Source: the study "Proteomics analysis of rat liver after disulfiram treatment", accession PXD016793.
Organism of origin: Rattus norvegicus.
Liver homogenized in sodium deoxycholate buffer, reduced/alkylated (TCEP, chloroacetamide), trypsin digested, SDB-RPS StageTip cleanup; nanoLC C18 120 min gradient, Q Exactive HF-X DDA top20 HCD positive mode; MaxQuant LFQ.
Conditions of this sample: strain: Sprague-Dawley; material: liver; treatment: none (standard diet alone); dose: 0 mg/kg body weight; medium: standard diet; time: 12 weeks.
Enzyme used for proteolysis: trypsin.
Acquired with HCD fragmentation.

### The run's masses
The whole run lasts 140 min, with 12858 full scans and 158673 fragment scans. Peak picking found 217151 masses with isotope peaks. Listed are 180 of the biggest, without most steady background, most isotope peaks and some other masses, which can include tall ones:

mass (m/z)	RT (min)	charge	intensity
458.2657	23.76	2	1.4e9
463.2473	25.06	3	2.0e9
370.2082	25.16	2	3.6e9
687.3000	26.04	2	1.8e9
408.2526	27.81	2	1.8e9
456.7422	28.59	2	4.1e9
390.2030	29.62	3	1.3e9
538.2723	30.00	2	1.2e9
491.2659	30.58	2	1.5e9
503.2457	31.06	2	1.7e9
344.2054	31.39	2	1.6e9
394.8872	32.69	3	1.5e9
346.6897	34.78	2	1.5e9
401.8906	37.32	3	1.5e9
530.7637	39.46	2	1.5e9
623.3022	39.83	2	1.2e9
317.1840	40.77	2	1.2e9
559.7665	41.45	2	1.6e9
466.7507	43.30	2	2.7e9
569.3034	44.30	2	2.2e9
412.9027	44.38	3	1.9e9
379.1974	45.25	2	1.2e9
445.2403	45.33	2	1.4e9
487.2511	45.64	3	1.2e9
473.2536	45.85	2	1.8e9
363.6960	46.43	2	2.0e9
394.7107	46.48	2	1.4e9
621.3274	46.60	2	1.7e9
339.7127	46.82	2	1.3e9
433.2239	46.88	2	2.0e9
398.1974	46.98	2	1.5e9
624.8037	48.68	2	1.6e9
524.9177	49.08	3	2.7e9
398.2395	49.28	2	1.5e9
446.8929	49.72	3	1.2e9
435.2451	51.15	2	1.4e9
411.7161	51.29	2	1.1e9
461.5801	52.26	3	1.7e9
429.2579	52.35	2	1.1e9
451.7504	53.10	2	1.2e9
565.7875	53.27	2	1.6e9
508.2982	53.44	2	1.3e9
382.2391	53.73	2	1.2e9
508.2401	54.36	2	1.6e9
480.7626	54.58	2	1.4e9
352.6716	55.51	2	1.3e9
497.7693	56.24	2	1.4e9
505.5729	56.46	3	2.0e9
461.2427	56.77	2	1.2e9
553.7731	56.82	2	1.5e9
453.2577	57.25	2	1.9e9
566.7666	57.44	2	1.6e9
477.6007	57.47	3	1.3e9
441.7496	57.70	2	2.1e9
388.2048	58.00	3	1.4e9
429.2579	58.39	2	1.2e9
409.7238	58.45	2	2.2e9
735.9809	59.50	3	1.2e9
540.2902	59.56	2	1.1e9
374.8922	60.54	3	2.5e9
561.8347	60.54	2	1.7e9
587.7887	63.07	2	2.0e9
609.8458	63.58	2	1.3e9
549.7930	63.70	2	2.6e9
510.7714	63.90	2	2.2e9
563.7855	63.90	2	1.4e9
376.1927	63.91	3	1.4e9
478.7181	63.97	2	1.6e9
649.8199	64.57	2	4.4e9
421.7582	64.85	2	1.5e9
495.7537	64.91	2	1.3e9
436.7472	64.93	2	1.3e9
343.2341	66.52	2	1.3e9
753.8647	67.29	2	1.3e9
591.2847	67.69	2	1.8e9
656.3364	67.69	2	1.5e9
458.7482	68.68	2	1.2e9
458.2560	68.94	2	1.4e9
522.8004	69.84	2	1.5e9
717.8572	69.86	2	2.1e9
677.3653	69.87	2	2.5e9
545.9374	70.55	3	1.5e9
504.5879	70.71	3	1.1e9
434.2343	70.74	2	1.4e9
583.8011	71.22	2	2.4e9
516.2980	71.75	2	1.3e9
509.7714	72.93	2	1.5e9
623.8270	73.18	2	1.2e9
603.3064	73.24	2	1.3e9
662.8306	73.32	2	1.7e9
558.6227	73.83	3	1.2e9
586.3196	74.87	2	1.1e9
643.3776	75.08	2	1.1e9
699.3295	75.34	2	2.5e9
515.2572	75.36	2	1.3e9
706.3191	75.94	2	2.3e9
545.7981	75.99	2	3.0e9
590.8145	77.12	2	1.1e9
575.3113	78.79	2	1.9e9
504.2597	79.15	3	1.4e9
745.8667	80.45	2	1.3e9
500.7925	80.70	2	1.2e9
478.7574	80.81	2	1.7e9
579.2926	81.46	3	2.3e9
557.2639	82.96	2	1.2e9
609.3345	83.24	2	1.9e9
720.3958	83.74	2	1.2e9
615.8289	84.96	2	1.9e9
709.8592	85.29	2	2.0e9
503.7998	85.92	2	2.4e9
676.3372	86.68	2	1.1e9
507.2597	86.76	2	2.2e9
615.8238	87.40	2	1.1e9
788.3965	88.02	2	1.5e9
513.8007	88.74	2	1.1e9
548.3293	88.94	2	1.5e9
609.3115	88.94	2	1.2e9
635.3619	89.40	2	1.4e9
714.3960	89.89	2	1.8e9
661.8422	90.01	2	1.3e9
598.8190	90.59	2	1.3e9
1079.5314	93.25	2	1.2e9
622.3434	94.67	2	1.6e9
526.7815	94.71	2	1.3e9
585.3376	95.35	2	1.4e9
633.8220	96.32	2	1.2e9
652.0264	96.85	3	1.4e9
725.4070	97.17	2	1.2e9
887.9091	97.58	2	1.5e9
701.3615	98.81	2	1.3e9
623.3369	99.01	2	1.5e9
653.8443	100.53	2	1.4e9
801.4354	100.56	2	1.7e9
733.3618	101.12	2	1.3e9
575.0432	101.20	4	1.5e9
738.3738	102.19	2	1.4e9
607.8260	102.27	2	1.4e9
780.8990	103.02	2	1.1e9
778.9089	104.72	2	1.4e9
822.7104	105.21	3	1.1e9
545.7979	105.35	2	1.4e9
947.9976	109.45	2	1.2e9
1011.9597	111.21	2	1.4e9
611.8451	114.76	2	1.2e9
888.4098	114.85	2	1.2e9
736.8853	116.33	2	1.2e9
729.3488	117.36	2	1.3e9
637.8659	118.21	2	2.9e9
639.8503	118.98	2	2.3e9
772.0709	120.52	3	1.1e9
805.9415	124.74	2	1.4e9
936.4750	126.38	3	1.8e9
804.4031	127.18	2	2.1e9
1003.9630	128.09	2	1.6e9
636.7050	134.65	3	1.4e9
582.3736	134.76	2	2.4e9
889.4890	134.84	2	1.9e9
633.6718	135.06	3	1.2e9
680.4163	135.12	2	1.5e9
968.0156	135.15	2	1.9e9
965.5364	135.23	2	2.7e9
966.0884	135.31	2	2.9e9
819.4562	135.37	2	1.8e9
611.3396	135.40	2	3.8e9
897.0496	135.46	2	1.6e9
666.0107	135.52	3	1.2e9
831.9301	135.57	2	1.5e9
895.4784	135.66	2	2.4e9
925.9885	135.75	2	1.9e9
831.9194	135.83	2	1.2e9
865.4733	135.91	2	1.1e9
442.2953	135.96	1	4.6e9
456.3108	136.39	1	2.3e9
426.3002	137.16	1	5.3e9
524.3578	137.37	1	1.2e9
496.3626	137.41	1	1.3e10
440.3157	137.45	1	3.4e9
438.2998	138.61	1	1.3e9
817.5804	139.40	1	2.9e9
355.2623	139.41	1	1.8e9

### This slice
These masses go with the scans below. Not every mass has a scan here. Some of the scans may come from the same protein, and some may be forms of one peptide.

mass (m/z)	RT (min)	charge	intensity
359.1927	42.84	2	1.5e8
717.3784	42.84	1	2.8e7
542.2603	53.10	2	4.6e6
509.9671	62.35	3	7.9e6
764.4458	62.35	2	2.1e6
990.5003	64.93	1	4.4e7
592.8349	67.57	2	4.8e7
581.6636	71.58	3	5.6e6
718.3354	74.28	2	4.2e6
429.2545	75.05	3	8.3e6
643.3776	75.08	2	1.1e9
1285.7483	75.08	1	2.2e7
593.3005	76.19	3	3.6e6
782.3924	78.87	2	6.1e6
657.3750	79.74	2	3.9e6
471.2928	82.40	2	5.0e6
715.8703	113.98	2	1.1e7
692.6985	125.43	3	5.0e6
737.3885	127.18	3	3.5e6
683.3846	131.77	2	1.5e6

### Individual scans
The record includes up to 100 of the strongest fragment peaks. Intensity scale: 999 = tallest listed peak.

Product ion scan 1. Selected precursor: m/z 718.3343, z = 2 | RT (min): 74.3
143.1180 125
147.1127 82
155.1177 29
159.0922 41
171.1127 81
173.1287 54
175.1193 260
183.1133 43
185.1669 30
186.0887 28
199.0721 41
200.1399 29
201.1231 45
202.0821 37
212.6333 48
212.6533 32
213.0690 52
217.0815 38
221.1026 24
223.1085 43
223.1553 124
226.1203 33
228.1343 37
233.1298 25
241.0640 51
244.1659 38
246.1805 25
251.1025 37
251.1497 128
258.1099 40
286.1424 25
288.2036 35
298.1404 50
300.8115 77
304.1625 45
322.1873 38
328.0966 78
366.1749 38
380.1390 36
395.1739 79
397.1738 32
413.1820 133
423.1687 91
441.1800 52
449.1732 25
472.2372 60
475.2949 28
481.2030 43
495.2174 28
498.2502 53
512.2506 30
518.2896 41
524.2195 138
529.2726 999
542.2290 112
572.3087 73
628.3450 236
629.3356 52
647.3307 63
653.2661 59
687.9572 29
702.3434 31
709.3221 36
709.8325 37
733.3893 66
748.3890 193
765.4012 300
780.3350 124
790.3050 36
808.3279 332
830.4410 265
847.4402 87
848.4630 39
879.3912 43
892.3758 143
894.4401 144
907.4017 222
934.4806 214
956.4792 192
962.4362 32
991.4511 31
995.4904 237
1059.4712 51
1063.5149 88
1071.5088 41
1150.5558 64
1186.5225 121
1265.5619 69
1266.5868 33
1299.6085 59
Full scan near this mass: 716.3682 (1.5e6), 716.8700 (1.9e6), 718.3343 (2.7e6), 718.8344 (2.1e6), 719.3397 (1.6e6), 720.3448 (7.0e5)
Best match: C(pyrocam)PSITEHVPQER
Confidence: medium
Annotation: 175.1193 is y1, 304.1625 is y2, 529.2726 is y4, 628.3450 is y5, 765.4012 is y6, 894.4401 is y7, 995.4904 is y8, 498.2502 is y8²⁺, 241.0640 is b2, 328.0966 is b3, 441.1800 is b4, 542.2290 is b5, 808.3279 is b7, 907.4017 is b8, 512.2506 is y4-NH3, 423.1687 is b4-H2O, 524.2195 is b5-H2O, 653.2661 is b6-H2O, 213.0690 is a2, 780.3350 is a7, 709.3221 is precursor-H2O²⁺, 173.1287 is int(SI-CO), 183.1133 is int(SI-H2O), 201.1231 is int(SI), 226.1203 is int(PQ), 258.1099 is int(QE), 366.1749 is int(EHV)

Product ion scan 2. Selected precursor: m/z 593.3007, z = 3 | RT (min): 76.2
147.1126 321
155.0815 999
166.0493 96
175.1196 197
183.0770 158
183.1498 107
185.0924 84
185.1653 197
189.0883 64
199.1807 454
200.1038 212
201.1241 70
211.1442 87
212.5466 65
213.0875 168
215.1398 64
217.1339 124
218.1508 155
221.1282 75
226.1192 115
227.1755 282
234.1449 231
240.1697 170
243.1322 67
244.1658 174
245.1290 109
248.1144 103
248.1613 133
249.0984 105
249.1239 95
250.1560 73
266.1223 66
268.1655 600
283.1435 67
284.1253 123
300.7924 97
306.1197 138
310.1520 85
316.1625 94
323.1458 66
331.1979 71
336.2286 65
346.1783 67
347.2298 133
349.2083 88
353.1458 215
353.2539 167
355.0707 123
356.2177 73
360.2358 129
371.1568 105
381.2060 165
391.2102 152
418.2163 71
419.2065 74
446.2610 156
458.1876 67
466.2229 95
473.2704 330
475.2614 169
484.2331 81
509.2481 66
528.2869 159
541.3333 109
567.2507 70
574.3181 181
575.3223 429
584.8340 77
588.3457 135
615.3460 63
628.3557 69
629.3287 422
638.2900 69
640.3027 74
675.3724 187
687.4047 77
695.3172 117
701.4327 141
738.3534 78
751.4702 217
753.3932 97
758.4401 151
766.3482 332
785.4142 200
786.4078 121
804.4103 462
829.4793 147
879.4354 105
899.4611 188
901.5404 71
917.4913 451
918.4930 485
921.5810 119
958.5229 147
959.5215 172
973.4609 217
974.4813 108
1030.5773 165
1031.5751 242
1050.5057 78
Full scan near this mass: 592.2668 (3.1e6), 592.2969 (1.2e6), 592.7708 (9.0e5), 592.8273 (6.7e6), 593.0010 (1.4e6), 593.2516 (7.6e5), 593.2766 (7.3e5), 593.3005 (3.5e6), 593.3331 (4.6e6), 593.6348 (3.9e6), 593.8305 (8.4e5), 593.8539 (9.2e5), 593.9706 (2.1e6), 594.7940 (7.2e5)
Best match: AQTAHEGALNGVTFYAK
Confidence: high
Annotation: 147.1126 is y1, 218.1508 is y2, 381.2060 is y3, 528.2869 is y4, 629.3287 is y5, 785.4142 is y7, 899.4611 is y8, 200.1038 is b2, 509.2481 is b5, 638.2900 is b6, 695.3172 is b7, 766.3482 is b8, 879.4354 is b9, 1050.5057 is b11, 201.1241 is y2-NH3, 183.0770 is b2-NH3, 283.1435 is b3-H2O, 284.1253 is b3-NH3, 738.3534 is a8
Probably co-isolated: LLEAAITPQTK, charge 2, m/z 592.85; its peaks: 227.1755 is b2, 248.1613 is y2, 356.2177 is b3, 473.2704 is y4, 574.3181 is y5, 687.4047 is y6, 758.4401 is y7, 829.4793 is y8, 958.5229 is y9

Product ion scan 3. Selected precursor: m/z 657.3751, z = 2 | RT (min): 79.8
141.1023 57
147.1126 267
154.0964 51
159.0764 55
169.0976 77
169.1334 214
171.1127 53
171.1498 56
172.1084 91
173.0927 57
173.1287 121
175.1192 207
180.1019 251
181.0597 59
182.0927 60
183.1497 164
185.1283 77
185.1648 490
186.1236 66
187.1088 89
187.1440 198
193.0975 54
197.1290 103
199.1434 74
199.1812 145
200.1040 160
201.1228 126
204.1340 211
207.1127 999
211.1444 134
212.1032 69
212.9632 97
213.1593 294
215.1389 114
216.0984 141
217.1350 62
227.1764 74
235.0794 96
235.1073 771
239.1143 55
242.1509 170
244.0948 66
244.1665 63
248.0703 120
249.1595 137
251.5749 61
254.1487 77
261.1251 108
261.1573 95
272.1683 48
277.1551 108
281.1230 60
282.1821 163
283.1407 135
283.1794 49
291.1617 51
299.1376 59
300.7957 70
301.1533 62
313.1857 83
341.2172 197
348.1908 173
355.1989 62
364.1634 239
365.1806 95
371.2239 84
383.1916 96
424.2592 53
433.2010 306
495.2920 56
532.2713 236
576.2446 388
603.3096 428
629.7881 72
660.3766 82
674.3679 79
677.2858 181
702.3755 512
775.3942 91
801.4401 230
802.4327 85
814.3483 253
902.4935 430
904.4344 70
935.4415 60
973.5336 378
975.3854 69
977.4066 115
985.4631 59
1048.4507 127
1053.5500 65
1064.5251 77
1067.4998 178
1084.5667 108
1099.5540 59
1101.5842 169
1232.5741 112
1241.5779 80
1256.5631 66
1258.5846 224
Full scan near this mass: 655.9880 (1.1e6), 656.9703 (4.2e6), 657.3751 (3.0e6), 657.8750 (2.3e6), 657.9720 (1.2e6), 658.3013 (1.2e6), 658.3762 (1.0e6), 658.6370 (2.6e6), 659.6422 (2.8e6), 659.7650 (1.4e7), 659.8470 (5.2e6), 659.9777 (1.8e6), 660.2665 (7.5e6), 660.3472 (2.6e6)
Best match: VLQATVVAVGS(fo)GGK
Confidence: medium
Annotation: 147.1126 is y1, 204.1340 is y2, 261.1573 is y3, 433.2010 is y5, 532.2713 is y6, 603.3096 is y7, 702.3755 is y8, 801.4401 is y9, 902.4935 is y10, 973.5336 is y11, 1101.5842 is y12, 213.1593 is b2, 341.2172 is b3, 186.1236 is y2-H2O, 187.1088 is y2-NH3, 1084.5667 is y12-NH3, 495.2920 is b5-H2O, 185.1648 is a2, 313.1857 is int(LQA)

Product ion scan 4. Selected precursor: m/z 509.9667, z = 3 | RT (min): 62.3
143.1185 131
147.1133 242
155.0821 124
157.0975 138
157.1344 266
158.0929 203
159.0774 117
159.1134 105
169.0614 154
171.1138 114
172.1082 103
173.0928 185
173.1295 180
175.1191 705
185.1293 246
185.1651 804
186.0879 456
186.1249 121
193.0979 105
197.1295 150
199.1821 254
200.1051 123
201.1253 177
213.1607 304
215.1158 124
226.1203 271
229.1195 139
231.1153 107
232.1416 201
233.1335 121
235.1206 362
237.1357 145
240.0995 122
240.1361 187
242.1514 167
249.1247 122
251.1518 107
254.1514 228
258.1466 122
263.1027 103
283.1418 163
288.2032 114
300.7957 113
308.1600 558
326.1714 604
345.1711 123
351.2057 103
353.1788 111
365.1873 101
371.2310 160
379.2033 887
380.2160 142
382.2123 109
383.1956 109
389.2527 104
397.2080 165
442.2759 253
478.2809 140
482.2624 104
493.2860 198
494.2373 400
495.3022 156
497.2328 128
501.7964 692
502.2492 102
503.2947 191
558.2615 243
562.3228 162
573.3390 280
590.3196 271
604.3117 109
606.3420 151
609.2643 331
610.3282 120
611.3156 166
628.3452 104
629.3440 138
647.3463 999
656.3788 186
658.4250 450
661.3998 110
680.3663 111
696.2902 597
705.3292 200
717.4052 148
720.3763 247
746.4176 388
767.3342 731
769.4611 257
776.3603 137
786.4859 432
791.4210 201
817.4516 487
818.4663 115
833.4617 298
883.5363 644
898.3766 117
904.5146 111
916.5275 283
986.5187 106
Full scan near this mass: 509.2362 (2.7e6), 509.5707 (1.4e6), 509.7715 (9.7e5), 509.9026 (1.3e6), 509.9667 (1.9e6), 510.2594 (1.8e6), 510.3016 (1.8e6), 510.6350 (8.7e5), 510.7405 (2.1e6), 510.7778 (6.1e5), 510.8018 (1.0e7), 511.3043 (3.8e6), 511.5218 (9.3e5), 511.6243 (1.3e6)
Best match: VLQATVVAVGSGGK(cam)GK
Confidence: medium
Annotation: 147.1133 is y1, 389.2527 is y3, 503.2947 is y5, 590.3196 is y6, 647.3463 is y7, 746.4176 is y8, 817.4516 is y9, 916.5275 is y10, 213.1607 is b2, 186.1249 is y2-H2O, 629.3440 is y7-H2O, 495.3022 is b5-H2O, 185.1651 is a2

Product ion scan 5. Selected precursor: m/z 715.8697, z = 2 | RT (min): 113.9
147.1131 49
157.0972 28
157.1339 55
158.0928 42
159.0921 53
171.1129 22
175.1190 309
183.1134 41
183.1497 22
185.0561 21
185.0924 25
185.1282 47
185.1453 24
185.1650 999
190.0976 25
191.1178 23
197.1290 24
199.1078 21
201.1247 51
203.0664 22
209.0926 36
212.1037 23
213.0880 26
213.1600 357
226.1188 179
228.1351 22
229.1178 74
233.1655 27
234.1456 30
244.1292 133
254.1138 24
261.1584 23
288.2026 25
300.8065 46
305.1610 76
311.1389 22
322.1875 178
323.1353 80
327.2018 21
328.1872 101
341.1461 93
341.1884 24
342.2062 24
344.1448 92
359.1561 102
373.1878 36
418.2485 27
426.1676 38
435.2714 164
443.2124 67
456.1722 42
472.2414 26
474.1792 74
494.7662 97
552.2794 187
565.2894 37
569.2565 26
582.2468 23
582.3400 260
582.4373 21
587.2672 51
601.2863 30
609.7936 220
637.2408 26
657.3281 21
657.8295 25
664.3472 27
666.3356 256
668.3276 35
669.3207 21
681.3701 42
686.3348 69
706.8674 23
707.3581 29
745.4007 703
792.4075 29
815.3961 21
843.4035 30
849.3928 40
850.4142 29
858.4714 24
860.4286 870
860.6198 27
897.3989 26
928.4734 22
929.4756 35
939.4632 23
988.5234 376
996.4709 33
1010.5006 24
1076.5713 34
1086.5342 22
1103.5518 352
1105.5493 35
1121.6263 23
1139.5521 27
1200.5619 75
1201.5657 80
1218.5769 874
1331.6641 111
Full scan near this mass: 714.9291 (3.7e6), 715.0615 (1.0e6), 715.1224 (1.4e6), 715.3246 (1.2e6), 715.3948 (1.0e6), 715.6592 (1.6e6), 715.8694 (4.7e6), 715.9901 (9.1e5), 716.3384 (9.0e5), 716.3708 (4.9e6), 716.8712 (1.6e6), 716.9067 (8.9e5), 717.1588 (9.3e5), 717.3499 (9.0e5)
Best match: VLDDKDYFLFR
Confidence: high
Annotation: 175.1190 is y1, 322.1875 is y2, 435.2714 is y3, 582.3400 is y4, 745.4007 is y5, 860.4286 is y6, 988.5234 is y7, 494.7662 is y7²⁺, 1103.5518 is y8, 552.2794 is y8²⁺, 1218.5769 is y9, 609.7936 is y9²⁺, 1331.6641 is y10, 666.3356 is y10²⁺, 213.1600 is b2, 328.1872 is b3, 443.2124 is b4, 686.3348 is b6, 849.3928 is b7, 996.4709 is b8, 158.0928 is y1-NH3, 305.1610 is y2-NH3, 418.2485 is y3-NH3, 843.4035 is y6-NH3, 1086.5342 is y8-NH3, 1200.5619 is y9-H2O, 657.3281 is y10-H2O²⁺, 668.3276 is b6-H2O, 185.1650 is a2, 706.8674 is precursor-H2O²⁺, 707.3581 is precursor-NH3²⁺, 201.1247 is int(LD-CO), 229.1178 is int(LD), 233.1655 is int(FL-CO), 244.1292 is int(DK), 261.1584 is int(FL), 311.1389 is int(YF), 344.1448 is int(LDD), 359.1561 is int(DDK), 426.1676 is int(DYF), 472.2414 is int(LDDK), 657.8295 is y10-H2O²⁺ isotope, 1201.5657 is y9-H2O isotope

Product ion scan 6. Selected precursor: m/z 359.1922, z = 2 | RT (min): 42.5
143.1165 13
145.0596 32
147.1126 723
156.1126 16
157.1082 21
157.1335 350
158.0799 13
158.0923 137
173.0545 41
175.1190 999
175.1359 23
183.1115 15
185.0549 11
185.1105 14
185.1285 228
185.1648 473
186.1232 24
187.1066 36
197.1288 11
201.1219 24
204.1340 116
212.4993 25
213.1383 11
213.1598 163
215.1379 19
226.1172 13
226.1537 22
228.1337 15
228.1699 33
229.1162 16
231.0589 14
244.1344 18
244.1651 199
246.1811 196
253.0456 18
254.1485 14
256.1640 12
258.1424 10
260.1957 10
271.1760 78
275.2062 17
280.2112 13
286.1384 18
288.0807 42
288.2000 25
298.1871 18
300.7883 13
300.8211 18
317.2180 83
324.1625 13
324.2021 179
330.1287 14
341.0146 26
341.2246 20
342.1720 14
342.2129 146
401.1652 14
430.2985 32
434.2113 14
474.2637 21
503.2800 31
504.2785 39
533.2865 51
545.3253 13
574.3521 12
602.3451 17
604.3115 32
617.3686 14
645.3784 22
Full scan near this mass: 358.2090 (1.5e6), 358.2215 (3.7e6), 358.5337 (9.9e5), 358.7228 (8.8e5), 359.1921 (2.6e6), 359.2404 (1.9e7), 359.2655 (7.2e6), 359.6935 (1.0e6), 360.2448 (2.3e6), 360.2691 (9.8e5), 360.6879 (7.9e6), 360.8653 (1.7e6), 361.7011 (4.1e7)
Best match: DGDILGK
Confidence: high
Annotation: 147.1126 is y1, 204.1340 is y2, 317.2180 is y3, 430.2985 is y4, 545.3253 is y5, 602.3451 is y6, 173.0545 is b2, 288.0807 is b3, 401.1652 is b4, 186.1232 is y2-H2O, 187.1066 is y2-NH3, 145.0596 is a2, 286.1384 is int(GDI)

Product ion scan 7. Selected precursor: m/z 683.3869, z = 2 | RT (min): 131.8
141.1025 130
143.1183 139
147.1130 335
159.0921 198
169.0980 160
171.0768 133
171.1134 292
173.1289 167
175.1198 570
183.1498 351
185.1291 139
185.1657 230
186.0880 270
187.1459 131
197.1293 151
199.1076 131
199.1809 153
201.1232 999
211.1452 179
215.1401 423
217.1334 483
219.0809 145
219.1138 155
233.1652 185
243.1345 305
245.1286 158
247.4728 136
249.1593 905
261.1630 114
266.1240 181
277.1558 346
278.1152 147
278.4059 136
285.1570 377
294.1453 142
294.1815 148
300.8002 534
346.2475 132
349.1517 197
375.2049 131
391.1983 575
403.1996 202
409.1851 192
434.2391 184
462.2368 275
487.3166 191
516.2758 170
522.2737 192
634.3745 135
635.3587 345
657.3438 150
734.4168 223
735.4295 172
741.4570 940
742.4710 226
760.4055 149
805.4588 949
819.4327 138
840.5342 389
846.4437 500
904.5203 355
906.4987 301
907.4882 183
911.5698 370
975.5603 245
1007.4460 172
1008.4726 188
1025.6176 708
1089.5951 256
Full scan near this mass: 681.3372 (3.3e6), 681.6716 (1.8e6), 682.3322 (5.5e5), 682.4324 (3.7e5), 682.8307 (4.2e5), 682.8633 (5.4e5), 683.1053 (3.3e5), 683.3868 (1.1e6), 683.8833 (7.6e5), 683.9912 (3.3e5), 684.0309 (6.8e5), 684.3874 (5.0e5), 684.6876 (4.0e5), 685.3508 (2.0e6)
Best match: LYNAVAVLLSM(ox)R
Confidence: fairly high
Annotation: 175.1198 is y1, 409.1851 is y3, 522.2737 is y4, 635.3587 is y5, 734.4168 is y6, 805.4588 is y7, 904.5203 is y8, 975.5603 is y9, 1089.5951 is y10, 277.1558 is b2, 391.1983 is b3, 462.2368 is b4, 741.4570 is y7-CH4SO, 840.5342 is y8-CH4SO, 911.5698 is y9-CH4SO, 249.1593 is a2, 434.2391 is a4, 285.1570 is int(NAV), 349.1517 is int(YNA)

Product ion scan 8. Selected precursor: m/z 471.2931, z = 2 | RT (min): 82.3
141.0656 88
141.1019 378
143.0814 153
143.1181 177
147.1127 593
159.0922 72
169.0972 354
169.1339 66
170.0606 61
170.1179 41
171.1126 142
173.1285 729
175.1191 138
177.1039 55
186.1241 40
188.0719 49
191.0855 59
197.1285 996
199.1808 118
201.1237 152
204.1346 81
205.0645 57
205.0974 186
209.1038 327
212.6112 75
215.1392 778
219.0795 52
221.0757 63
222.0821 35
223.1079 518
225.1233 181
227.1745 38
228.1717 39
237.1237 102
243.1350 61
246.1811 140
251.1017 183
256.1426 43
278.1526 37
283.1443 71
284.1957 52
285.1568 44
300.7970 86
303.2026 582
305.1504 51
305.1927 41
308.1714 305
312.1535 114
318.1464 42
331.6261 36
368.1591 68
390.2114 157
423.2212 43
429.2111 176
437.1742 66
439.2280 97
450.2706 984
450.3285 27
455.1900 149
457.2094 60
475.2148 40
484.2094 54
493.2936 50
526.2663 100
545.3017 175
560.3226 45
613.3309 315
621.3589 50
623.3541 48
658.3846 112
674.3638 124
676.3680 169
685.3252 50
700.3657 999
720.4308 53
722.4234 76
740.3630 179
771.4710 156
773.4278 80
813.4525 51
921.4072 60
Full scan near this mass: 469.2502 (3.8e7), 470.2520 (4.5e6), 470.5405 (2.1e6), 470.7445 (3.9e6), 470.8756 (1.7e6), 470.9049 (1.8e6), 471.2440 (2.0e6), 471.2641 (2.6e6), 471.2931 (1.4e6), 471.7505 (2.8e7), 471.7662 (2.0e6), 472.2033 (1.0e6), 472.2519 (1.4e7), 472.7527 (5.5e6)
Best match: AVLLLQER
Confidence: very low
Annotation: 175.1191 is y1, 545.3017 is y4, 658.3846 is y5, 771.4710 is y6, 171.1126 is b2, 284.1957 is b3, 143.1181 is a2

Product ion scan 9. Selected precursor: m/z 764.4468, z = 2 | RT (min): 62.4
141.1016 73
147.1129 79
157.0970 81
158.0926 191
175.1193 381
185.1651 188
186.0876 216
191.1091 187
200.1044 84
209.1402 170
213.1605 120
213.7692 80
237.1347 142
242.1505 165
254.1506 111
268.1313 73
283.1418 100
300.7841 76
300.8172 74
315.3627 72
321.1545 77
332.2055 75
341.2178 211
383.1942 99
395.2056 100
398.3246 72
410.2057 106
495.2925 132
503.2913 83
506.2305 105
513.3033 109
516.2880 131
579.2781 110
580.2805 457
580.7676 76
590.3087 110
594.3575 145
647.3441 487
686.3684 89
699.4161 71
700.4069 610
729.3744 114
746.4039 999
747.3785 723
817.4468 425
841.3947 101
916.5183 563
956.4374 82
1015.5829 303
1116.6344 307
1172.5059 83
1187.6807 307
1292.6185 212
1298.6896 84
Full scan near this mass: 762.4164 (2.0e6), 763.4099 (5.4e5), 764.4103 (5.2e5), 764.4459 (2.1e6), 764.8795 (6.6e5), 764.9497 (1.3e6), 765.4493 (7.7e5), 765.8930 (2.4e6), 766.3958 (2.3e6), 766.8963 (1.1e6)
Best match: VLQATVVAVGSGGK(cam)GK
Confidence: medium
Annotation: 147.1129 is y1, 503.2913 is y5, 647.3441 is y7, 746.4039 is y8, 817.4468 is y9, 916.5183 is y10, 1015.5829 is y11, 1116.6344 is y12, 1187.6807 is y13, 213.1605 is b2, 341.2178 is b3, 513.3033 is b5, 1298.6896 is y14-NH3, 495.2925 is b5-H2O, 594.3575 is b6-H2O, 185.1651 is a2, 157.0970 is int(VG), 200.1044 is int(QA), 242.1505 is int(LQ)

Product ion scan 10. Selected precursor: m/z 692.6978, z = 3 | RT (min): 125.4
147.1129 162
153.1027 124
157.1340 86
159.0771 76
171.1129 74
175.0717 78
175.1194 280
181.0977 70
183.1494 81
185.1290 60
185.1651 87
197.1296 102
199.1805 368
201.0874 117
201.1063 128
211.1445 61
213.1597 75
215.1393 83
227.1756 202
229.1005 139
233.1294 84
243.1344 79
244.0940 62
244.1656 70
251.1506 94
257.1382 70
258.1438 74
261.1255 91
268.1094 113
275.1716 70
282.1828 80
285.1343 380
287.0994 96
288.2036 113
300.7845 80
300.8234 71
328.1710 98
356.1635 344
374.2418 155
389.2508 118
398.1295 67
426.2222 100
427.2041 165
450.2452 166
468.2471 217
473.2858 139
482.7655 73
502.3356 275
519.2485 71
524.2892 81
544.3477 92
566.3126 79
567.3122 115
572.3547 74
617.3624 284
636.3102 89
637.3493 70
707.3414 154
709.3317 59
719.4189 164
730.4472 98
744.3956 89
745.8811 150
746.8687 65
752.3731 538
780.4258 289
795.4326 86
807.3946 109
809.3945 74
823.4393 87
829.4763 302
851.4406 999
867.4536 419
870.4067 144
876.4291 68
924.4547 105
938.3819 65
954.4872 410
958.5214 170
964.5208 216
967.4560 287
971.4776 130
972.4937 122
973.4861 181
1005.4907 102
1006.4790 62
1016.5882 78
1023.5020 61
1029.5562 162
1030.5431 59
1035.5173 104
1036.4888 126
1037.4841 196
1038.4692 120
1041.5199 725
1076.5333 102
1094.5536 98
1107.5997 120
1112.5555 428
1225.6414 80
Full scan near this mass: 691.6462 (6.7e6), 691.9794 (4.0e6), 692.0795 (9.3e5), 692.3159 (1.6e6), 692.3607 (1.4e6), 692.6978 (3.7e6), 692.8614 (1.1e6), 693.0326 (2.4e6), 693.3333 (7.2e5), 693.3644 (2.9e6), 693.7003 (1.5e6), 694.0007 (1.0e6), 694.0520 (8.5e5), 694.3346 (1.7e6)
Best match: FHPLAADVLASSSYDLTIR
Confidence: high
Annotation: 175.1194 is y1, 288.2036 is y2, 389.2508 is y3, 502.3356 is y4, 617.3624 is y5, 780.4258 is y6, 867.4536 is y7, 954.4872 is y8, 1041.5199 is y9, 1112.5555 is y10, 1225.6414 is y11, 285.1343 is b2, 566.3126 is b5, 637.3493 is b6, 752.3731 is b7, 851.4406 is b8, 426.2222 is b8²⁺, 964.5208 is b9, 482.7655 is b9²⁺, 1023.5020 is y9-H2O, 1094.5536 is y10-H2O, 257.1382 is a2, 157.1340 is int(LA-CO), 159.0771 is int(AS), 175.0717 is int(SS), 183.1494 is int(PL-CO), 185.1290 is int(LA), 185.1651 is int(VL-CO), 197.1296 is int(LT-H2O), 211.1445 is int(PL), 213.1597 is int(VL), 215.1393 is int(LT), 282.1828 is int(PLA), 468.2471 is int(PLAAD), 567.3122 is int(PLAADV)

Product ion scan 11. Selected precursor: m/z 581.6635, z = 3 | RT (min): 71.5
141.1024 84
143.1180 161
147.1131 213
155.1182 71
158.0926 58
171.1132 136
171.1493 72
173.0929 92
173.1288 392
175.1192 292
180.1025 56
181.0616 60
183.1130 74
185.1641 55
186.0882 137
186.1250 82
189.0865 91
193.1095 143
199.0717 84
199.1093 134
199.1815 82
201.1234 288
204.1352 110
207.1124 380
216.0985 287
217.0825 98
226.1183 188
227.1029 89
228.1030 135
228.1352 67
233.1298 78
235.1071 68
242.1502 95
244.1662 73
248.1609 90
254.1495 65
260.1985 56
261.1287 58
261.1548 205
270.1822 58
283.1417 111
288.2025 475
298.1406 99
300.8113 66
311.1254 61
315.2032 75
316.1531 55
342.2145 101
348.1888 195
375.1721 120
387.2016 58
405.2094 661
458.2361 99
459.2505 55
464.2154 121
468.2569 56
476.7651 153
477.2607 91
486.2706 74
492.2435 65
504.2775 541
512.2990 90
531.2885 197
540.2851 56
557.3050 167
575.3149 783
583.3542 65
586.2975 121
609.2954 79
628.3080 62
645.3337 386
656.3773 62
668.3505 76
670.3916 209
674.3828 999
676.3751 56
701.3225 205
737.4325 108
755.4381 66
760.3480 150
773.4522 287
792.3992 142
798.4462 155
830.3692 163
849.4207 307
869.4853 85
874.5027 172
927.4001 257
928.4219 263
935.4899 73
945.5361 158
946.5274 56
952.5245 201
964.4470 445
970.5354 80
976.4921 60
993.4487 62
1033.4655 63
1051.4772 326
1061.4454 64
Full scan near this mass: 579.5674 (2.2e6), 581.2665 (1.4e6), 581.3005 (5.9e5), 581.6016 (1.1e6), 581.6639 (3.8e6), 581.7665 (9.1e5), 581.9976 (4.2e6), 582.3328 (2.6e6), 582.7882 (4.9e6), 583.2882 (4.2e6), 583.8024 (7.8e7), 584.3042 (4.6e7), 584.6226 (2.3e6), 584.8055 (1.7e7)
Best match: SQGK(cam)VLQATVVAVGSGGK
Confidence: medium
Annotation: 147.1131 is y1, 204.1352 is y2, 261.1548 is y3, 348.1888 is y4, 405.2094 is y5, 504.2775 is y6, 575.3149 is y7, 674.3828 is y8, 773.4522 is y9, 874.5027 is y10, 945.5361 is y11, 216.0985 is b2, 458.2361 is b4, 557.3050 is b5, 670.3916 is b6, 798.4462 is b7, 869.4853 is b8, 970.5354 is b9, 186.1250 is y2-H2O, 387.2016 is y5-H2O, 486.2706 is y6-H2O, 656.3773 is y8-H2O, 755.4381 is y9-H2O, 199.0717 is b2-NH3, 952.5245 is b9-H2O, 476.7651 is b9-H2O²⁺, 477.2607 is b9-NH3²⁺, 228.1352 is int(AVG), 270.1822 is int(VVA), 342.2145 is int(GK(cam)V)

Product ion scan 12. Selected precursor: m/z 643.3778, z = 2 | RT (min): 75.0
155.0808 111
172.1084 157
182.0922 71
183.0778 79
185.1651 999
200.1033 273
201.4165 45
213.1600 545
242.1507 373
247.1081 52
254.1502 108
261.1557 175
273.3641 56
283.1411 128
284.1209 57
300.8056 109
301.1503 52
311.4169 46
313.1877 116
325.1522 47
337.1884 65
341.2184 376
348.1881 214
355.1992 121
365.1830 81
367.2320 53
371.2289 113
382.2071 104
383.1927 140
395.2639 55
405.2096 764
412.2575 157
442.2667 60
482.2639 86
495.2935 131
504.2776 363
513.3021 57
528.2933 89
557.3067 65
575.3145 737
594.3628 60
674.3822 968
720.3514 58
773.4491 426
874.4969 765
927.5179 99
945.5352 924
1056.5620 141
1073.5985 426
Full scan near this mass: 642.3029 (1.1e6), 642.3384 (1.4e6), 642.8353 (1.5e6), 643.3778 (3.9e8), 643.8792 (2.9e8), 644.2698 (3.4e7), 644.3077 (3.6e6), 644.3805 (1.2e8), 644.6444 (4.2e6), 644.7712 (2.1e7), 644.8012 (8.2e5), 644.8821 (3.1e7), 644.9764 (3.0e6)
Best match: VLQATVVAVGSGGK
Confidence: high
Annotation: 261.1557 is y3, 348.1881 is y4, 405.2096 is y5, 504.2776 is y6, 575.3145 is y7, 674.3822 is y8, 773.4491 is y9, 874.4969 is y10, 945.5352 is y11, 1073.5985 is y12, 213.1600 is b2, 341.2184 is b3, 412.2575 is b4, 513.3021 is b5, 557.3067 is y7-H2O, 927.5179 is y11-H2O, 1056.5620 is y12-NH3, 528.2933 is y12-H2O²⁺, 495.2935 is b5-H2O, 594.3628 is b6-H2O, 185.1651 is a2, 172.1084 is int(QA-CO), 200.1033 is int(QA), 242.1507 is int(LQ), 283.1411 is int(QAT-H2O), 301.1503 is int(QAT), 313.1877 is int(LQA), 371.2289 is int(ATVV)

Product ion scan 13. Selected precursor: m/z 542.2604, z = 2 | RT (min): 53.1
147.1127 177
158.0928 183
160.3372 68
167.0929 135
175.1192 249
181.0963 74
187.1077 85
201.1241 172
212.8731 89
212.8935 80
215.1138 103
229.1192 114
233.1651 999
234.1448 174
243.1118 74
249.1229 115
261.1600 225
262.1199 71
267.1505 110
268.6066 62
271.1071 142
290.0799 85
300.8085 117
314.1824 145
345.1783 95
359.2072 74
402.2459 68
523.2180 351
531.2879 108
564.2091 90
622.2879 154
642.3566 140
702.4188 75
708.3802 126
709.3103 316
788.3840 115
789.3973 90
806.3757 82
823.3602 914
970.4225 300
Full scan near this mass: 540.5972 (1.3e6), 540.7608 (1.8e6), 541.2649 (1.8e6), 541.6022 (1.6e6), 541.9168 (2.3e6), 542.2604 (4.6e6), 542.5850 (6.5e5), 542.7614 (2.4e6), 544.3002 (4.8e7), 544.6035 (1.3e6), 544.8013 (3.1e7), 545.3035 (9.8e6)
Best match: LFNSVC(cam)ESK
Confidence: high
Annotation: 147.1127 is y1, 234.1448 is y2, 523.2180 is y4, 622.2879 is y5, 823.3602 is y7, 970.4225 is y8, 261.1600 is b2, 345.1783 is y3-H2O, 233.1651 is a2, 187.1077 is int(SV), 262.1199 is int(FN), 290.0799 is int(C(cam)E)

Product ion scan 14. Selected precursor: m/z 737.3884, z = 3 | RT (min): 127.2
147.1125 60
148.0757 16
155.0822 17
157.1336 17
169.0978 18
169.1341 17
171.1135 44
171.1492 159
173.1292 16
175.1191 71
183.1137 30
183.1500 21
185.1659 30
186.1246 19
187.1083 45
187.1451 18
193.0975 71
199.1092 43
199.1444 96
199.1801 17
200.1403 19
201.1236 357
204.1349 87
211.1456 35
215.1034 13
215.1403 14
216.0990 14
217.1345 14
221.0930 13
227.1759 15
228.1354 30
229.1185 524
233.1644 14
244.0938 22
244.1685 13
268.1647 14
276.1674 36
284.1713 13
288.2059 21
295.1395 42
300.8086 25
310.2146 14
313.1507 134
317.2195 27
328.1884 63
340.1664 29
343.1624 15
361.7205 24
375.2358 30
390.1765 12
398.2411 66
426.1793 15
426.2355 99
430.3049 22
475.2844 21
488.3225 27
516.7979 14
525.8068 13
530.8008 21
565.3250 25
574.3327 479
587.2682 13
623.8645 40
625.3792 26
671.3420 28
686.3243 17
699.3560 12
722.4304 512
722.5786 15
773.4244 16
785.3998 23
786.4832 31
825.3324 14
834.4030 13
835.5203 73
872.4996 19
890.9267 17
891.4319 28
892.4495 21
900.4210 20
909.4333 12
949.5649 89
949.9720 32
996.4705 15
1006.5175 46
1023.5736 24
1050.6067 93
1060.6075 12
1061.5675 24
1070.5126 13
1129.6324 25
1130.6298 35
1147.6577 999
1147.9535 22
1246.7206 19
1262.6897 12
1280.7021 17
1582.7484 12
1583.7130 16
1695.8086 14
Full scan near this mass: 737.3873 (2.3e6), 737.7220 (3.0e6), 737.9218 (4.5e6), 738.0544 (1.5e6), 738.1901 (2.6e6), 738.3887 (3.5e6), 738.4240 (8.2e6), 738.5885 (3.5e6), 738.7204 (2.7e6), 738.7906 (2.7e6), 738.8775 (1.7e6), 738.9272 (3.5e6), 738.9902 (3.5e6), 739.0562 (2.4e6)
Best match: VVLDDKDYFLFRD(-h2o)GDILGK
Confidence: very low
Could also be: VVLDDKDYFLFRDGD(-h2o)ILGK - very low
Annotation, assuming the first: 147.1125 is y1, 204.1349 is y2, 317.2195 is y3, 430.3049 is y4, 699.3560 is y7, 1262.6897 is y11, 892.4495 is y15²⁺, 949.9720 is y16²⁺, 1006.5175 is y17²⁺, 671.3420 is y17³⁺, 199.1444 is b2, 785.3998 is b7, 890.9267 is b15²⁺, 186.1246 is y2-H2O, 187.1083 is y2-NH3, 171.1492 is a2, 891.4319 is b15²⁺ isotope

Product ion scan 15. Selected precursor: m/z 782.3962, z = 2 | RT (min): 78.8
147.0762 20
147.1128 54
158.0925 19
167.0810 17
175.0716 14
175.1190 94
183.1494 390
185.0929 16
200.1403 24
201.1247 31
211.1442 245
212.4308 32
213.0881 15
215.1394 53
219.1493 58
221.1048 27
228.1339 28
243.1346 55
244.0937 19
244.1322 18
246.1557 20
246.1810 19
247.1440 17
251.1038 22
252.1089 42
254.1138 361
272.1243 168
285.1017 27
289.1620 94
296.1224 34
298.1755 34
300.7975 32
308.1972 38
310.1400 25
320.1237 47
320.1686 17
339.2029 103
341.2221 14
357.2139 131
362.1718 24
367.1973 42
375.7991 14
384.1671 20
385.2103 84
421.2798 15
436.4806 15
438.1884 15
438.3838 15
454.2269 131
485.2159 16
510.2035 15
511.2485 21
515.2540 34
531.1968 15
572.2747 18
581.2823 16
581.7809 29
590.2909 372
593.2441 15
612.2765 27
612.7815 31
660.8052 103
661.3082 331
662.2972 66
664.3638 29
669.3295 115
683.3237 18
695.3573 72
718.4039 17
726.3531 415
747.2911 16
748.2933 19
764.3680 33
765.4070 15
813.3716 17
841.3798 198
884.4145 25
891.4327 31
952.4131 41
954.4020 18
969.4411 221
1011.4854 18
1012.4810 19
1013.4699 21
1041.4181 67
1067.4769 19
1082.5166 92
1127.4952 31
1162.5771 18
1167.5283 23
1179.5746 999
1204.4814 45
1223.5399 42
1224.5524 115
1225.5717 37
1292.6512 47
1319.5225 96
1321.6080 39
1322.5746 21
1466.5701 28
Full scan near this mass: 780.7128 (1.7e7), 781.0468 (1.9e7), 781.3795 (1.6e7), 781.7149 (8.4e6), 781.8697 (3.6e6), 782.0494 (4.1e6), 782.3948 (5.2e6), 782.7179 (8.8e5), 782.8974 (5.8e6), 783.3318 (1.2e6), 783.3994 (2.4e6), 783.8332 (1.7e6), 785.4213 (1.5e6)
Best match: SSPLPLQDGPGPEGGR
Confidence: fairly high
Annotation: 175.1190 is y1, 289.1620 is y3, 515.2540 is y5, 572.2747 is y6, 669.3295 is y7, 726.3531 is y8, 841.3798 is y9, 969.4411 is y10, 485.2159 is y10²⁺, 1082.5166 is y11, 1179.5746 is y12, 590.2909 is y12²⁺, 1292.6512 is y13, 695.3573 is y14²⁺, 175.0716 is b2, 272.1243 is b3, 385.2103 is b4, 158.0925 is y1-NH3, 952.4131 is y10-NH3, 581.2823 is y12-H2O²⁺, 581.7809 is y12-NH3²⁺, 254.1138 is b3-H2O, 367.1973 is b4-H2O, 147.0762 is a2, 244.1322 is a3, 357.2139 is a4, 167.0810 is int(SP-H2O), 183.1494 is int(PL-CO), 185.0929 is int(SP), 211.1442 is int(PL), 244.0937 is int(QD), 298.1755 is int(SPL), 308.1972 is int(PLP), 339.2029 is int(PLQ), 421.2798 is int(PLPL), 454.2269 is int(PLQD), 511.2485 is int(PLQDG), 664.3638 is int(PLPLQD)

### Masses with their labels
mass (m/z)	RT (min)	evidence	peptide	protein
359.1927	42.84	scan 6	DGDILGK	Hspe1
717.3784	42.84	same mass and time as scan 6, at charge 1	DGDILGK	Hspe1
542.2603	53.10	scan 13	LFNSVC(cam)ESK	Naa15
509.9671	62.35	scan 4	VLQATVVAVGSGGK(cam)GK (uncertain)	Hspe1, if the peptide is right
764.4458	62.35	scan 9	VLQATVVAVGSGGK(cam)GK (uncertain)	Hspe1, if the peptide is right
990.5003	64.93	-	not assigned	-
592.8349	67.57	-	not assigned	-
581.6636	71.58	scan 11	SQGK(cam)VLQATVVAVGSGGK (uncertain)	Hspe1, if the peptide is right
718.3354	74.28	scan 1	C(pyrocam)PSITEHVPQER (uncertain)	a variant or close relative of Lss, if the peptide is right
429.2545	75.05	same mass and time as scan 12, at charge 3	VLQATVVAVGSGGK	Hspe1
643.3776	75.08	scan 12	VLQATVVAVGSGGK	Hspe1
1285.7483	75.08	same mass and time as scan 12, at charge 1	VLQATVVAVGSGGK	Hspe1
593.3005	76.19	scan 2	AQTAHEGALNGVTFYAK	Lss
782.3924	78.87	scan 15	SSPLPLQDGPGPEGGR	Coro7
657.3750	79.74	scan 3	VLQATVVAVGS(fo)GGK (uncertain)	Hspe1, if the peptide is right
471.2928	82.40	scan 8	AVLLLQER (only a guess)	Lss, if the peptide is right
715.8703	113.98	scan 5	VLDDKDYFLFR	Hspe1
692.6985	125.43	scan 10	FHPLAADVLASSSYDLTIR	Coro7
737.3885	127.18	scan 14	VVLDDKDYFLFRD(-h2o)GDILGK (only a guess)	Hspe1, if the peptide is right
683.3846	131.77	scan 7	LYNAVAVLLSM(ox)R	a variant or close relative of Lss

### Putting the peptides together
- Scans 2 and 7: 2 peptides of Lanosterol synthase (Lss, P48450) or of its close relatives. Scans 1 and 8 may belong here too.
- Scans 5, 6 and 12: 3 peptides of 10 kDa heat shock protein, mitochondrial (Hspe1, P26772). These scans cover residues 41-54 and 82-99 of its 102 residues. Scans 3, 4, 9, 11 and 14 may belong here too.
- Scans 10 and 15: 2 peptides of Coronin-7 (Coro7, O35828). These scans cover residues 599-617 and 665-680 of its 922 residues.